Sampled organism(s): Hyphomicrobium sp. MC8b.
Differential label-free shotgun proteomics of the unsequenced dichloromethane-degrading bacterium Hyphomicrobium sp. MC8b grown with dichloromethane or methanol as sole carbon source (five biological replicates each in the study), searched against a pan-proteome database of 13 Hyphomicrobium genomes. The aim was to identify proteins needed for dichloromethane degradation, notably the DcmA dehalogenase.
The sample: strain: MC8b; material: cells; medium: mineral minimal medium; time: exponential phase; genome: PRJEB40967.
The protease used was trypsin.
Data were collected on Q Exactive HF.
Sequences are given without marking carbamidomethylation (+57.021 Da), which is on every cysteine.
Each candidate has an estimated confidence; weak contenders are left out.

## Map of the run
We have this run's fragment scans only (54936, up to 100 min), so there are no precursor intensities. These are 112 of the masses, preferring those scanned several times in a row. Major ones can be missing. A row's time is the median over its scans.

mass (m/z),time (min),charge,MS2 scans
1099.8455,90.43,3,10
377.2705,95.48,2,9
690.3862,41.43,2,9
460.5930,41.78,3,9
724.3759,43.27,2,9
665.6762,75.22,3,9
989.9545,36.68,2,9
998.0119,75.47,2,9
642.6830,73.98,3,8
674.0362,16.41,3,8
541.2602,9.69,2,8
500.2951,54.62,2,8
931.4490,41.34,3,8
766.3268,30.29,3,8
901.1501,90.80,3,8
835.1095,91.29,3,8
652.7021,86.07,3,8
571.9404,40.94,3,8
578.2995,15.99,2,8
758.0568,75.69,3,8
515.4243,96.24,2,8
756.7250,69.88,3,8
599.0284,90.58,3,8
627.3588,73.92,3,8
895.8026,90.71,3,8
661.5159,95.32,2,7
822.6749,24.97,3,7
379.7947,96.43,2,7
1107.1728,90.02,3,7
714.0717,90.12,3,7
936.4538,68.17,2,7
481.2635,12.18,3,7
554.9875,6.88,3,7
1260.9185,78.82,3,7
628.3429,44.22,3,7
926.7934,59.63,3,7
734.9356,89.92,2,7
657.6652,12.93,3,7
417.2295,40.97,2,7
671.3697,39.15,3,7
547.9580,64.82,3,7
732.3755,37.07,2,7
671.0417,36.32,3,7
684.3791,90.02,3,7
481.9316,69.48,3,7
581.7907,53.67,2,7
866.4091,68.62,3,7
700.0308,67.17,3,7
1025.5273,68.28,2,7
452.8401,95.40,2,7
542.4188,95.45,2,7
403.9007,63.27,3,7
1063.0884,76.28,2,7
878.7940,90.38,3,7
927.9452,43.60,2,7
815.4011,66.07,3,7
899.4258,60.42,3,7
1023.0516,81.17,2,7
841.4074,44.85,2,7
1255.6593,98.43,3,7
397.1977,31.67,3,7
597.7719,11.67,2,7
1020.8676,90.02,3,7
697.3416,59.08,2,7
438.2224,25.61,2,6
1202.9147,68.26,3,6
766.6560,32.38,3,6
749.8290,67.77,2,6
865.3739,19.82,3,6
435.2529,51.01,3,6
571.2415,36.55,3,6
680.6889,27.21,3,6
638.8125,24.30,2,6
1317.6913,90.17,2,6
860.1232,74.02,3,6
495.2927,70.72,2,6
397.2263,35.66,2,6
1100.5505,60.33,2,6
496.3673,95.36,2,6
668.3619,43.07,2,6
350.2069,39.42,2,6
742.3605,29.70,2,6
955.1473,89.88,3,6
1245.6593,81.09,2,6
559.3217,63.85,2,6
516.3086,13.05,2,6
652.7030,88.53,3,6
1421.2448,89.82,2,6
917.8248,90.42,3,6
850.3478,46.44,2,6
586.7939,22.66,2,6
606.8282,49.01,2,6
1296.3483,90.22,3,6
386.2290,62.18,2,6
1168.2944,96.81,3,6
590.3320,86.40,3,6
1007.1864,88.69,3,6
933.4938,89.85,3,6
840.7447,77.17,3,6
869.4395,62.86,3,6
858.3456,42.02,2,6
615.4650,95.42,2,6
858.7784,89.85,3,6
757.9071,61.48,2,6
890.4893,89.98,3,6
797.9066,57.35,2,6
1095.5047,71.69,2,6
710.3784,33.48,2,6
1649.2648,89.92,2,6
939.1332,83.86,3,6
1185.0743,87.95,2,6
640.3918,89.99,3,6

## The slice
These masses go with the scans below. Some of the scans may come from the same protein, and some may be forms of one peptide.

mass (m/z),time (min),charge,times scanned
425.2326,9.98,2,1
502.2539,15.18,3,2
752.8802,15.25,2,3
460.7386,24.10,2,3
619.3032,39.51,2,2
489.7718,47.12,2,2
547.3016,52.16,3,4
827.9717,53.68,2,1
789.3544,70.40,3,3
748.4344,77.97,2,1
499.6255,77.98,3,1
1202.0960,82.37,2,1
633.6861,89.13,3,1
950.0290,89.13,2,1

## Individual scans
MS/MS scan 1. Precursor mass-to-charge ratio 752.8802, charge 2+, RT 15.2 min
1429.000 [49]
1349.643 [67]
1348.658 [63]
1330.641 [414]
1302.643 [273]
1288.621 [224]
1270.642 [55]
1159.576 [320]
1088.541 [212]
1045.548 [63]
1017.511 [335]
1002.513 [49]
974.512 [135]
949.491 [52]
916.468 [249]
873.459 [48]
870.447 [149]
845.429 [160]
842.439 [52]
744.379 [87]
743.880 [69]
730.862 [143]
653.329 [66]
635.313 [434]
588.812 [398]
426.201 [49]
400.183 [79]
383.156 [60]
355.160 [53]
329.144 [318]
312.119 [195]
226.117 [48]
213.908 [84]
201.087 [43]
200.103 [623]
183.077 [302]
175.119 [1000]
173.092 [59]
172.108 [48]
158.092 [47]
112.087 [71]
Best match: AQEAATAARPYAER, probability 90%
From: ATP synthase gamma chain (atpG, A0A1I7NTF7, Hyphomicrobium facile)
Fragment assignments: {"y(1)": 175.119, "b(2)": 200.103, "y(5)": 635.313, "b(13)": 1330.641, "y(11)++": 588.812, "y(9)-NH3": 1017.511, "y(11)-NH3": 1159.576, "b(3)": 329.144, "b(2)-NH3": 183.077, "a(13)": 1302.643, "y(8)-NH3": 916.468, "y(12)-NH3": 1288.621, "y(10)-NH3": 1088.541, "b(3)-NH3": 312.119, "y(7)-NH3": 845.429, "b(9)": 870.447, "precursor-H2O++ iso1": 744.379, "b(4)": 400.183, "imm R-NH3": 112.087, "precursor-H2O++": 743.880, "y(12)++": 653.329, "b(4)-NH3": 383.156, "internal-AT": 173.092, "b(10)-H2O": 949.491, "a(2)": 172.108, "y(1)-NH3": 158.092, "internal-EA": 201.087}

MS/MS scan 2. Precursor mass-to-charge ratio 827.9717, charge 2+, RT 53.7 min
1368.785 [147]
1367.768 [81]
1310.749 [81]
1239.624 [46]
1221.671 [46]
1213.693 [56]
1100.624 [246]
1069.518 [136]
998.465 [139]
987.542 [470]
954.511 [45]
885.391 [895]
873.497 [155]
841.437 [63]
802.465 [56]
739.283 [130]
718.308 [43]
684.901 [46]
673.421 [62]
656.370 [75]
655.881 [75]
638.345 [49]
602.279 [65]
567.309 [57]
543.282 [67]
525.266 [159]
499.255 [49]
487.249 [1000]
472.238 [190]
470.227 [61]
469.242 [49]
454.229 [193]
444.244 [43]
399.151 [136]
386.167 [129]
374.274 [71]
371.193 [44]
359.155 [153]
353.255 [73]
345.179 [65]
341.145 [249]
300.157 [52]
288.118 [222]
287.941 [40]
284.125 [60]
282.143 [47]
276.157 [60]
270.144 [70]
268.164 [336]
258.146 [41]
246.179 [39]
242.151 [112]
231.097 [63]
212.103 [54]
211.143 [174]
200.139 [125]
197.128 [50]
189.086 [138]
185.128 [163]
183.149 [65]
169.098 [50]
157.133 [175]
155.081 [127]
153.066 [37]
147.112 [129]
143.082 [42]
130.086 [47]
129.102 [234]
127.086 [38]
Best match: STVGPLINADAIT[+27.9949]KVK, probability 80%
Fragment assignments: {"y(9)": 987.542, "internal-GPL": 268.164, "y(10)": 1100.624, "y(1)-H2O": 129.102, "y(8)": 873.497, "b(2)": 189.086, "y(1)": 147.112, "y(13)": 1367.768, "y(12)": 1310.749, "y(12)++": 655.881, "y(3)": 374.274, "b(3)-H2O": 270.144, "b(4)": 345.179, "y(7)": 802.465, "y(11)": 1213.693, "y(1)-NH3": 130.086, "internal-ADAI": 371.193, "internal-TVG": 258.146, "y(2)": 246.179}

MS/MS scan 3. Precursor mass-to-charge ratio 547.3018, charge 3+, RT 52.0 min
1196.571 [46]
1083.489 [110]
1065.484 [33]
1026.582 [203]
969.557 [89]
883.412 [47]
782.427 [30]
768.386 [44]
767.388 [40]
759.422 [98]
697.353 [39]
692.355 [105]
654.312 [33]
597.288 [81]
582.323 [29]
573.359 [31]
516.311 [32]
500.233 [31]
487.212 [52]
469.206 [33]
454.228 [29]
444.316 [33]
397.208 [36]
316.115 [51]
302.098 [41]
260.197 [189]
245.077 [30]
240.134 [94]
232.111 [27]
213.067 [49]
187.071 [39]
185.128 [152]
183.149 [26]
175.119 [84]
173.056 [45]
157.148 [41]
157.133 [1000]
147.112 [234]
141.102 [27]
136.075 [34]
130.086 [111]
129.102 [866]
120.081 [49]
Best match: not identified

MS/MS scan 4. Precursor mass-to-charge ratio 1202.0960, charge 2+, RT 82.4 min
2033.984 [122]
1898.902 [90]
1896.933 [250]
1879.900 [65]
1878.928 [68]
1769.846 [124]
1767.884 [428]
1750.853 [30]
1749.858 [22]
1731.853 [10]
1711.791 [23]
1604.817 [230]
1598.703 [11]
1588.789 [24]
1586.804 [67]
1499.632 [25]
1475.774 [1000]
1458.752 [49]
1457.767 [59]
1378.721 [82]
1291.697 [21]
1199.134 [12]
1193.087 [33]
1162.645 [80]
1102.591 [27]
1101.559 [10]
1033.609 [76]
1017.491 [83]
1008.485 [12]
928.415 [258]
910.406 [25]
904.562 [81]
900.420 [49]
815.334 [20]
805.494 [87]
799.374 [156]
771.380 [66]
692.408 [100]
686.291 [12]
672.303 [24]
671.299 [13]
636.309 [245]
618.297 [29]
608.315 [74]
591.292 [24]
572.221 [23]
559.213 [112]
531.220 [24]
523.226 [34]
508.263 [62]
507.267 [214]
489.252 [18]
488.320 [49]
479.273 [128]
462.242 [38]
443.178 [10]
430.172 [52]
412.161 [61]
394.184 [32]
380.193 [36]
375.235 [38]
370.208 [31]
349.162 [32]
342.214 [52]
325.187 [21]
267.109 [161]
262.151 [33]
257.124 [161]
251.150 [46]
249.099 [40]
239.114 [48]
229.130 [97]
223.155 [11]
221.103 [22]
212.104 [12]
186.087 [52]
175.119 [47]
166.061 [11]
Best match: GATAIHEYEPGEDEVLGFLLSR, probability 90%
From: a variant or close relative of ATP synthase gamma chain (atpG, A0A1I7NTF7, Hyphomicrobium facile)
Fragment assignments: {"y(6)": 692.408, "y(7)": 805.494, "y(8)": 904.562, "y(9)": 1033.609, "y(4)": 488.320, "y(1)": 175.119, "y(3)": 375.235, "precursor-H2O++": 1193.087, "y(2)": 262.151, "b(14)": 1499.632, "b(16)": 1711.791, "b(3)-H2O": 212.104, "b(15)": 1598.703}

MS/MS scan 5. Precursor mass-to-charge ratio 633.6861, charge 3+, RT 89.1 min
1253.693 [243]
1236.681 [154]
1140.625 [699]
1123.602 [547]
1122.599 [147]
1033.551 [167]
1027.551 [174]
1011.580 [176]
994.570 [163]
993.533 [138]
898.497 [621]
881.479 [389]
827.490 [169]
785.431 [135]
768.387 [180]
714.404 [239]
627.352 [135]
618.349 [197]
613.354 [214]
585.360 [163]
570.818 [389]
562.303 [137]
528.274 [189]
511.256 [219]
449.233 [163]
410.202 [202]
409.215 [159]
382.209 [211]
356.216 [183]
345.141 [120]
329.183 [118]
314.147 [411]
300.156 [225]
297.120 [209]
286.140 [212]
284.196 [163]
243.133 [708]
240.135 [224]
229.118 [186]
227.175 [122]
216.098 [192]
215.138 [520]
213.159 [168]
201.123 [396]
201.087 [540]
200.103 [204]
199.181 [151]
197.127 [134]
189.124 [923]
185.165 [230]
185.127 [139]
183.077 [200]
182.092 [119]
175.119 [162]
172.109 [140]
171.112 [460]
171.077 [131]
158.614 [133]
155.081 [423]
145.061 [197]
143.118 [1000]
Best match: QANITKELIEIISGAEAV, probability 99%
From: ATP synthase gamma chain (atpG, A0A1I7NTF7, Hyphomicrobium facile)
Fragment assignments: {"y(2)": 189.124, "internal-EL": 243.133, "b(10)": 1140.625, "b(8)": 898.497, "b(10)-NH3": 1123.602, "internal-AE": 201.087, "internal-IT": 215.138, "y(2)-H2O": 171.112, "b(3)": 314.147, "internal-IS": 201.123, "b(8)-NH3": 881.479, "b(10)++": 570.818, "b(11)": 1253.693, "y(3)-H2O": 300.156, "b(5)-NH3": 511.256, "b(3)-NH3": 297.120, "b(2)": 200.103, "b(4)-NH3": 410.202, "b(2)-NH3": 183.077, "internal-SG": 145.061, "b(11)-H2O++": 618.349, "internal-SGA": 216.098, "b(5)": 528.274, "internal-ELI": 356.216, "b(7)-NH3": 768.387, "b(9)": 1011.580, "b(9)-NH3": 994.570, "b(4)-H2O": 409.215, "b(11)-NH3": 1236.681, "internal-LI-CO": 199.181, "b(10)-H2O": 1122.599, "a(2)": 172.109, "b(10)-NH3++": 562.303, "b(7)": 785.431, "b(11)++": 627.352, "internal-IT-H2O": 197.127, "internal-LI": 227.175, "internal-SGAE": 345.141, "b(2)-H2O": 182.092, "internal-NIT": 329.183}

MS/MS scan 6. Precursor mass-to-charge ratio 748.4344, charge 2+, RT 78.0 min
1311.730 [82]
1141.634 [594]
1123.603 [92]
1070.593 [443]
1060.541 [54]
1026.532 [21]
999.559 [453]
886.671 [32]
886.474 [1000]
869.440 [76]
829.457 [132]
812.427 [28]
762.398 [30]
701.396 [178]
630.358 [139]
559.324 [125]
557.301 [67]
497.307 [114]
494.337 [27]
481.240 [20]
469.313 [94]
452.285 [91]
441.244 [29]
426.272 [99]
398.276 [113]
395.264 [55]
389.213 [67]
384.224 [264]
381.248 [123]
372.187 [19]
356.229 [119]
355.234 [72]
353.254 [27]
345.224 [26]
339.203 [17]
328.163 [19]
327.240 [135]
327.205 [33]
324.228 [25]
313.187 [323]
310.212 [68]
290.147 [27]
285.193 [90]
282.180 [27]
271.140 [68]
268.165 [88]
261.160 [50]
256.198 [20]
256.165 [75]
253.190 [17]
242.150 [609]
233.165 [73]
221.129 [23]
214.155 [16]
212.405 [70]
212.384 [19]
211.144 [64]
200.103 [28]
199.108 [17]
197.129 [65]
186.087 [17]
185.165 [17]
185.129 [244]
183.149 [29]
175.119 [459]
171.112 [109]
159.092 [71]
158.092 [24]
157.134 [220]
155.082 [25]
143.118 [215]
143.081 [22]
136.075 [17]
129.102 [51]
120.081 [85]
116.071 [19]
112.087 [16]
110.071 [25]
Best match: ALGIAAIGQAAGIVDR, probability 99%
Fragment assignments: {"y(9)": 886.474, "b(3)": 242.150, "y(12)": 1141.634, "y(1)": 175.119, "y(10)": 999.559, "y(11)": 1070.593, "internal-GIAA": 313.187, "b(2)": 185.129, "a(2)": 157.134, "internal-LG-CO": 143.118, "y(7)": 701.396, "y(6)": 630.358, "a(4)": 327.240, "y(8)": 829.457, "y(5)": 559.324, "b(6)": 497.307, "a(5)": 398.276, "internal-LG": 171.112, "b(5)": 426.272, "a(6)": 469.313, "y(14)": 1311.730, "y(9)-NH3": 869.440, "internal-IAA": 256.165, "b(4)": 355.234, "internal-QAA": 271.140, "y(3)": 389.213, "internal-QA": 200.103, "y(8)-NH3": 812.427, "y(2)": 290.147, "y(1)-NH3": 158.092, "internal-AA": 143.081, "y(3)-NH3": 372.187, "internal-GQAA": 328.163, "internal-GQ": 186.087, "imm R-NH3": 112.087, "a(3)": 214.155}

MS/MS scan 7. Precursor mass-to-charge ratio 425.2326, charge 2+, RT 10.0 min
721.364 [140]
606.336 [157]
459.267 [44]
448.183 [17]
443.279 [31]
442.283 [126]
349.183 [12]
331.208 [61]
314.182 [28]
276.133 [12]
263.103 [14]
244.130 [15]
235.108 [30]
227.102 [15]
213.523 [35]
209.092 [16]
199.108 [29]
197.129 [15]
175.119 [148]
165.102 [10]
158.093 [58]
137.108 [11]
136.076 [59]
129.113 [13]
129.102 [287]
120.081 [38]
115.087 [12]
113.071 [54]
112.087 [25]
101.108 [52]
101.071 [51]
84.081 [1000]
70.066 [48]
Best match: KDFQGVR, probability 99%
From: ATP synthase gamma chain (atpG, A0A1I7NTF7, Hyphomicrobium facile)
Fragment assignments: {"imm K-NH3": 84.081, "y(5)": 606.336, "y(1)": 175.119, "y(6)": 721.364, "y(3)": 331.208, "y(1)-NH3": 158.093, "a(1)": 101.108, "imm Q": 101.071, "y(4)": 459.267, "imm F": 120.081, "y(3)-NH3": 314.182, "imm R-NH3": 112.087, "internal-DFQG": 448.183, "b(2)-NH3": 227.102, "b(2)": 244.130, "imm R": 129.113}

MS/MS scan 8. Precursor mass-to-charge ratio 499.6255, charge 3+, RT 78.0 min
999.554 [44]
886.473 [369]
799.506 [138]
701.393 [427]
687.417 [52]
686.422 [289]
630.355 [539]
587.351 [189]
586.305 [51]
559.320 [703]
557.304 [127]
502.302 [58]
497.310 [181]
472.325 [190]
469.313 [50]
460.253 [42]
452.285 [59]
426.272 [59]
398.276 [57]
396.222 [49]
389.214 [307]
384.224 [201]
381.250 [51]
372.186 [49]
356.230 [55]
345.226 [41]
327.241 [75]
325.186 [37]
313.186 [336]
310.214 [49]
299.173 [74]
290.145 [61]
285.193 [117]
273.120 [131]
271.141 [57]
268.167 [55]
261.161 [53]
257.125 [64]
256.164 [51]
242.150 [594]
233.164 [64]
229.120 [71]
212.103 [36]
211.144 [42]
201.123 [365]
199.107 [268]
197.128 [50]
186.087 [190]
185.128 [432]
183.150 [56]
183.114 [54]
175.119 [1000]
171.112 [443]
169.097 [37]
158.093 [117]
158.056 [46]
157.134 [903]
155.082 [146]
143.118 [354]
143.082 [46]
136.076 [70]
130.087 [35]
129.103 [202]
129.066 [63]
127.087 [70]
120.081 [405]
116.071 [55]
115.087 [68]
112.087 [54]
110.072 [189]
Best match: ALGIAAIGQAAGIVDR at M+1, probability 99%
Fragment assignments: {"y(1)": 175.119, "a(2)": 157.134, "y(5)": 559.320, "b(3)": 242.150, "y(6)": 630.355, "internal-LG": 171.112, "b(2)": 185.128, "y(7)": 701.393, "y(9)": 886.473, "internal-LG-CO": 143.118, "internal-GIAA": 313.186, "y(3)": 389.214, "internal-GQ": 186.087, "b(6)": 497.310, "y(2)-NH3": 273.120, "y(1)-NH3": 158.093, "internal-IGQ": 299.173, "internal-AA-CO": 115.087, "internal-GQA": 257.125, "internal-AG": 129.066, "y(2)": 290.145, "b(5)": 426.272, "y(4)": 502.302, "a(5)": 398.276, "internal-QAA": 271.141, "imm R-NH3": 112.087, "internal-IAA": 256.164, "a(6)": 469.313, "y(3)-NH3": 372.186, "internal-AA": 143.082, "y(10)": 999.554}

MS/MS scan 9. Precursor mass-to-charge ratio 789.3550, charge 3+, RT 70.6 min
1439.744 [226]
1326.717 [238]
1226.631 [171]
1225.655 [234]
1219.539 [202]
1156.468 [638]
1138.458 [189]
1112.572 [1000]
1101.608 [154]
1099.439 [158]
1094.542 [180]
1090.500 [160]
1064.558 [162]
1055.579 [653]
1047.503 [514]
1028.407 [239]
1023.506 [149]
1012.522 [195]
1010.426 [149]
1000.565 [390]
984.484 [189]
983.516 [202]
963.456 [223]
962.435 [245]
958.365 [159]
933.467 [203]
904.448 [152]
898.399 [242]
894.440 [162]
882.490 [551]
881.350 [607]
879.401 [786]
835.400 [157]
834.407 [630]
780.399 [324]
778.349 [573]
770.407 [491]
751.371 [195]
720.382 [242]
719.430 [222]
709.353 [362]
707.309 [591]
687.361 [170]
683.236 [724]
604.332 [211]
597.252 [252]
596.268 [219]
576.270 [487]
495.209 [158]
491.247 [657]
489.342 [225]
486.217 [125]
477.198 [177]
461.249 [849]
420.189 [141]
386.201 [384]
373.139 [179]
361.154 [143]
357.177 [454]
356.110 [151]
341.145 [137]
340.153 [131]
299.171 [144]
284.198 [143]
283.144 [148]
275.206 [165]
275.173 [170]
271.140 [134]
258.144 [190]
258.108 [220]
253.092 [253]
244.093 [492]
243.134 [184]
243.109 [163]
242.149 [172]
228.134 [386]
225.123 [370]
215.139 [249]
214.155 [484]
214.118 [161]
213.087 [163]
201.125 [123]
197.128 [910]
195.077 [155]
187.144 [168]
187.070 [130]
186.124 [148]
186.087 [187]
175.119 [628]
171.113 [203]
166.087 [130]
Best match: GLLEN[+0.9840]SASFYGSQMTAMDNATR at M+1, probability 70%; else GLLENSASFYGSQ[+0.9840]MTAMDNATR at M+1, probability 15%
From: ATP synthase gamma chain (atpG, A0A1I7NTF7, Hyphomicrobium facile)
Fragment assignments for the leading candidate: {"y(4)": 461.249, "y(8)": 879.401, "y(1)": 175.119, "y(6)": 707.309, "y(7)": 778.349, "y(5)": 576.270, "b(2)": 171.113, "y(9)": 1010.426, "b(3)": 284.198}

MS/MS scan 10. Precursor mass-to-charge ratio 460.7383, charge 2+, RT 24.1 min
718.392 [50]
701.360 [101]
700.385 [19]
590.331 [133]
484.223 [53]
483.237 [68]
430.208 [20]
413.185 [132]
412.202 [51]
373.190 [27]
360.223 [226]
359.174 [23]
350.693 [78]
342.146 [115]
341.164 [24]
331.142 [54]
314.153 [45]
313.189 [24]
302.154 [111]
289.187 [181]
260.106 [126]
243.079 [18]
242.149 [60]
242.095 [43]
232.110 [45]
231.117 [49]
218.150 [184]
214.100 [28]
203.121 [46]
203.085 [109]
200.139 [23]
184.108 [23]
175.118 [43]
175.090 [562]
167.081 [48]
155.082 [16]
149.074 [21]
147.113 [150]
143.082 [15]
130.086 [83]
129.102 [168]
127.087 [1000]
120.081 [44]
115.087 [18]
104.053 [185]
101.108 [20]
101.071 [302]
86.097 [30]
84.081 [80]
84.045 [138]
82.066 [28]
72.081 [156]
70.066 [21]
Best match: AMQMVAAAK, probability 99%
From: ATP synthase gamma chain (atpG, A0A1I7NTF7, Hyphomicrobium facile)
Fragment assignments: {"a(2)": 175.090, "imm Q": 101.071, "y(4)": 360.223, "imm M": 104.053, "y(2)": 218.150, "y(3)": 289.187, "y(1)-H2O": 129.102, "imm V": 72.081, "y(1)": 147.113, "imm Q-NH3": 84.045, "y(6)": 590.331, "internal-MQ": 260.106, "internal-MVA": 302.154, "b(2)": 203.085, "y(7)-NH3": 701.360, "y(1)-NH3": 130.086, "imm K-NH3": 84.081, "internal-VAA": 242.149, "b(3)": 331.142, "y(7)": 718.392, "internal-MV": 231.117, "internal-MV-CO": 203.121, "internal-MQ-CO": 232.110, "internal-MVAA": 373.190, "internal-VAAA": 313.189, "y(2)-H2O": 200.139, "internal-QMV": 359.174, "internal-QMVA": 430.208, "imm K": 101.108, "internal-AA-CO": 115.087, "internal-AA": 143.082}

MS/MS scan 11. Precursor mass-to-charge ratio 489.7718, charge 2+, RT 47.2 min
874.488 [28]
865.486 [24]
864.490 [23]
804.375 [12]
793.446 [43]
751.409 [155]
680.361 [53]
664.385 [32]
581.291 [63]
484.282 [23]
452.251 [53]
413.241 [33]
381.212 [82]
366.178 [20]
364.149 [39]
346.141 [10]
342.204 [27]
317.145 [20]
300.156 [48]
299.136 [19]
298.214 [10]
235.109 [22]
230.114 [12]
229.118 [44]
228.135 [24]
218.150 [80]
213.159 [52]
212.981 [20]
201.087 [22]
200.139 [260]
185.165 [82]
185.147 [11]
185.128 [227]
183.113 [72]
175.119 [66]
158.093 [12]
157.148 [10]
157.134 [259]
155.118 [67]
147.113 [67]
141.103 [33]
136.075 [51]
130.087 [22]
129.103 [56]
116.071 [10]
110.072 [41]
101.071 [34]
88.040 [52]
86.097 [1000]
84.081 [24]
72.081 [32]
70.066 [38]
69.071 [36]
Best match: NISTQIFR, probability 95%
From: ATP synthase gamma chain (atpG, A0A1I7NTF7, Hyphomicrobium facile)
Fragment assignments: {"imm L/I": 86.097, "a(2)": 200.139, "y(6)": 751.409, "y(1)": 175.119, "imm Q": 101.071, "y(5)": 664.385, "b(2)": 228.135, "y(7)": 864.490, "internal-STQ": 317.145, "internal-STQ-H2O": 299.136, "internal-TQ": 230.114, "y(1)-NH3": 158.093}

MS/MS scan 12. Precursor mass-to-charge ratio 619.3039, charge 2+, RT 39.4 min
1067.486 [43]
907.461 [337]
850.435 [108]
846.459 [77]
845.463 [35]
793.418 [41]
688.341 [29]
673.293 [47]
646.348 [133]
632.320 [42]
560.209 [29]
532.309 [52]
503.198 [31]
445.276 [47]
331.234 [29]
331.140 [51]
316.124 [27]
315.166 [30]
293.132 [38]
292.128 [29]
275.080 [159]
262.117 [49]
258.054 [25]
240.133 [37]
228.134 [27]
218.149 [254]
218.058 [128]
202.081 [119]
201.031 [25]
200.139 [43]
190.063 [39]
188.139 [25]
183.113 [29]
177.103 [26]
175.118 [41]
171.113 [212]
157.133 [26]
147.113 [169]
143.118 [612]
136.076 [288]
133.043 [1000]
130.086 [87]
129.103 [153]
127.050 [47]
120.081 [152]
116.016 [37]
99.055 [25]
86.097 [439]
Best match: GLCGGFNSNIAK, probability 99%
From: ATP synthase gamma chain (atpG, A0A1I7NTF7, Hyphomicrobium facile)
Fragment assignments: {"imm C(cam)": 133.043, "a(2)": 143.118, "imm L/I": 86.097, "y(9)": 907.461, "y(2)": 218.149, "b(2)": 171.113, "y(1)": 147.113, "internal-CGG": 275.080, "y(1)-H2O": 129.103, "imm F": 120.081, "y(6)": 646.348, "internal-CG": 218.058, "internal-NS": 202.081, "y(8)": 850.435, "y(1)-NH3": 130.086, "y(5)": 532.309, "b(3)": 331.140, "internal-FN": 262.117, "y(4)": 445.276, "y(2)-H2O": 200.139, "y(10)": 1067.486, "y(7)": 793.418, "internal-CG-CO": 190.063, "y(6)-NH3++": 315.166, "y(3)": 331.234, "internal-NI": 228.134, "internal-NSN": 316.124}

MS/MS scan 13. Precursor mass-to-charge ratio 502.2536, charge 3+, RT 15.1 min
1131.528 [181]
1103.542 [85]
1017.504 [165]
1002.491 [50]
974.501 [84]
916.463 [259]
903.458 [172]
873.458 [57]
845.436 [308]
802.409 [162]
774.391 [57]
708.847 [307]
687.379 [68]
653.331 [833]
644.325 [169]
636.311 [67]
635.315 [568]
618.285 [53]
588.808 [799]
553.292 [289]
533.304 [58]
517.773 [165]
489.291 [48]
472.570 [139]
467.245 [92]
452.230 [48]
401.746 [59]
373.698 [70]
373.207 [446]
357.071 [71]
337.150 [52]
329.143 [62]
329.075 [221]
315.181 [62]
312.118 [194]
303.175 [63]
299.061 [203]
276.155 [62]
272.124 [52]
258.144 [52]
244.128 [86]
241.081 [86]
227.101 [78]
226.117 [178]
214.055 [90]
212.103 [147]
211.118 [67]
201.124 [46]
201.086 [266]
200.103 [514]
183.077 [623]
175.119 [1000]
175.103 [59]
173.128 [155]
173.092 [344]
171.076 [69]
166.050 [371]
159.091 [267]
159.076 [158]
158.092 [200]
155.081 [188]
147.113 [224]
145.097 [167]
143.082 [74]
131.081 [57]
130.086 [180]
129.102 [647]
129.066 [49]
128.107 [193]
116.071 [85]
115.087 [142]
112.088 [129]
The same neutral mass as scan 1, at another charge and at about the same time. The peaks in common include that scan's b(2), b(3), y(1), y(5), y(11)++ and y(12)++.
Best match: AQEAATAARPYAER, probability 95%
From: ATP synthase gamma chain (atpG, A0A1I7NTF7, Hyphomicrobium facile)
Fragment assignments: {"y(1)": 175.119, "y(12)++": 653.331, "y(11)++": 588.808, "b(2)-NH3": 183.077, "y(5)": 635.315, "b(2)": 200.103, "internal-AT": 173.092, "y(13)-NH3++": 708.847, "y(10)++": 553.292, "internal-EA": 201.086, "y(8)-NH3": 916.463, "y(1)-NH3": 158.092, "b(3)-NH3": 312.118, "internal-AT-H2O": 155.081, "internal-AAT-H2O": 226.117, "y(12)-H2O++": 644.325, "internal-AT-CO": 145.097, "y(9)-NH3": 1017.504, "y(9)++": 517.773, "internal-AA-CO": 115.087, "imm R-NH3": 112.088, "y(8)++": 467.245, "internal-AAT": 244.128, "internal-AA": 143.082, "b(3)": 329.143, "y(6)-NH3": 774.391, "y(5)-NH3": 618.285, "internal-EAA": 272.124}

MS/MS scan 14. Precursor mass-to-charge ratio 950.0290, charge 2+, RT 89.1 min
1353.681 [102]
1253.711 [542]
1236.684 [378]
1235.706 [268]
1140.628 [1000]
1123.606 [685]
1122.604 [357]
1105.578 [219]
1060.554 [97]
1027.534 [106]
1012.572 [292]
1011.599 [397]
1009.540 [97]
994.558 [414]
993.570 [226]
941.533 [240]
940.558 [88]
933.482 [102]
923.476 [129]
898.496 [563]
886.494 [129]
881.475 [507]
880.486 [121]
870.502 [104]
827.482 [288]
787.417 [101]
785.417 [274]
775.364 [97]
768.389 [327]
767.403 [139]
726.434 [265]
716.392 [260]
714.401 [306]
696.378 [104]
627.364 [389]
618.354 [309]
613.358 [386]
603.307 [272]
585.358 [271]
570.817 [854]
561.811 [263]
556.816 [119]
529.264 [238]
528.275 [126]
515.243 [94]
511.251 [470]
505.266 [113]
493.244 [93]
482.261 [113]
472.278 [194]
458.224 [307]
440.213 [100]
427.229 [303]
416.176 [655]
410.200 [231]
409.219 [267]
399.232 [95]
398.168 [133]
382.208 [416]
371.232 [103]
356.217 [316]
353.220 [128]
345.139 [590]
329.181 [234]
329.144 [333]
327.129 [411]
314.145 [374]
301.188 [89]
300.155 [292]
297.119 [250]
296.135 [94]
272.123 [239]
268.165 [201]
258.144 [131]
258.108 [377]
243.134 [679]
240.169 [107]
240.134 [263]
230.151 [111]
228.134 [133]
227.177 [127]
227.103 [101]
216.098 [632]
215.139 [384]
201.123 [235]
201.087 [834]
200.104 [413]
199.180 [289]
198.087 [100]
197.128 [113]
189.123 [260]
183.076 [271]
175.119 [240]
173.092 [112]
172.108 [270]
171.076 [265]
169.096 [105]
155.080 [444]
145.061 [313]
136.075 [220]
Same neutral mass as scan 5, at another charge and at about the same time. Shared peaks include that scan's b(7), b(8), b(9), b(10), b(10)++, b(11), b(11)++ and y(2).
Best match: QANITKELIEIISGAEAV, probability 99%
From: ATP synthase gamma chain (atpG, A0A1I7NTF7, Hyphomicrobium facile)
Fragment assignments: {"b(10)": 1140.628, "b(10)++": 570.817, "internal-AE": 201.087, "b(10)-NH3": 1123.606, "internal-EL": 243.134, "internal-SGA": 216.098, "internal-SGAE": 345.139, "b(8)": 898.496, "b(11)": 1253.711, "b(8)-NH3": 881.475, "b(5)-NH3": 511.251, "b(9)-NH3": 994.558, "b(2)": 200.104, "b(9)": 1011.599, "b(11)++": 627.364, "internal-IT": 215.139, "b(11)-NH3": 1236.684, "internal-GAE": 258.108, "b(3)": 314.145, "b(10)-H2O": 1122.604, "internal-GAEA": 329.144, "b(7)-NH3": 768.389, "internal-ELI": 356.217, "internal-SG": 145.061, "b(11)-H2O++": 618.354, "b(4)": 427.229, "y(3)-H2O": 300.155, "internal-LI-CO": 199.180, "b(7)": 785.417, "b(2)-NH3": 183.076, "a(2)": 172.108, "b(11)-H2O": 1235.706, "b(4)-H2O": 409.219, "internal-KE-H2O": 240.134, "b(10)-H2O++": 561.811, "y(2)": 189.123, "b(3)-NH3": 297.119, "internal-AEA": 272.123, "internal-IS": 201.123, "internal-NIT": 329.181, "b(4)-NH3": 410.200, "b(9)-H2O": 993.570, "internal-ITKE": 472.278, "b(7)-H2O": 767.403, "internal-NI": 228.134, "internal-KE": 258.144, "internal-KEL-H2O": 353.220, "internal-LI": 227.177, "b(5)": 528.275, "b(8)-H2O": 880.486, "internal-IT-H2O": 197.128, "internal-AE-CO": 173.092, "internal-TK": 230.151, "a(8)": 870.502, "internal-KEL": 371.232, "internal-SGA-H2O": 198.087, "a(4)": 399.232, "b(3)-H2O": 296.135, "y(6)-H2O": 515.243}

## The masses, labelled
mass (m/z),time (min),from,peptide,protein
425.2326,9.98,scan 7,KDFQGVR,atpG
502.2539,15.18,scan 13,AQEAATAARPYAER,atpG
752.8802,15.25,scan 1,AQEAATAARPYAER,atpG
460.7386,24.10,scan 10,AMQMVAAAK,atpG
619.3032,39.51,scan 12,GLCGGFNSNIAK,atpG
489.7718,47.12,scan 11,NISTQIFR,atpG
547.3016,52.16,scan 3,unknown,-
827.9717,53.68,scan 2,STVGPLINADAIT[+27.9949]KVK (uncertain),-
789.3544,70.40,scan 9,GLLEN[+0.9840]SASFYGSQMTAMDNATR at M+1 (uncertain),atpG
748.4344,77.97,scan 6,ALGIAAIGQAAGIVDR,-
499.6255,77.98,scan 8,ALGIAAIGQAAGIVDR at M+1,-
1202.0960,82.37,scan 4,GATAIHEYEPGEDEVLGFLLSR,a variant or close relative of atpG
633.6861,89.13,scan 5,QANITKELIEIISGAEAV,atpG
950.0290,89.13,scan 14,QANITKELIEIISGAEAV,atpG

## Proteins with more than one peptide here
- Scans 1, 4, 5, 7, 9, 10, 11, 12, 13 and 14: 8 peptides of ATP synthase gamma chain (atpG, A0A1I7NTF7, Hyphomicrobium facile) or of its close relatives.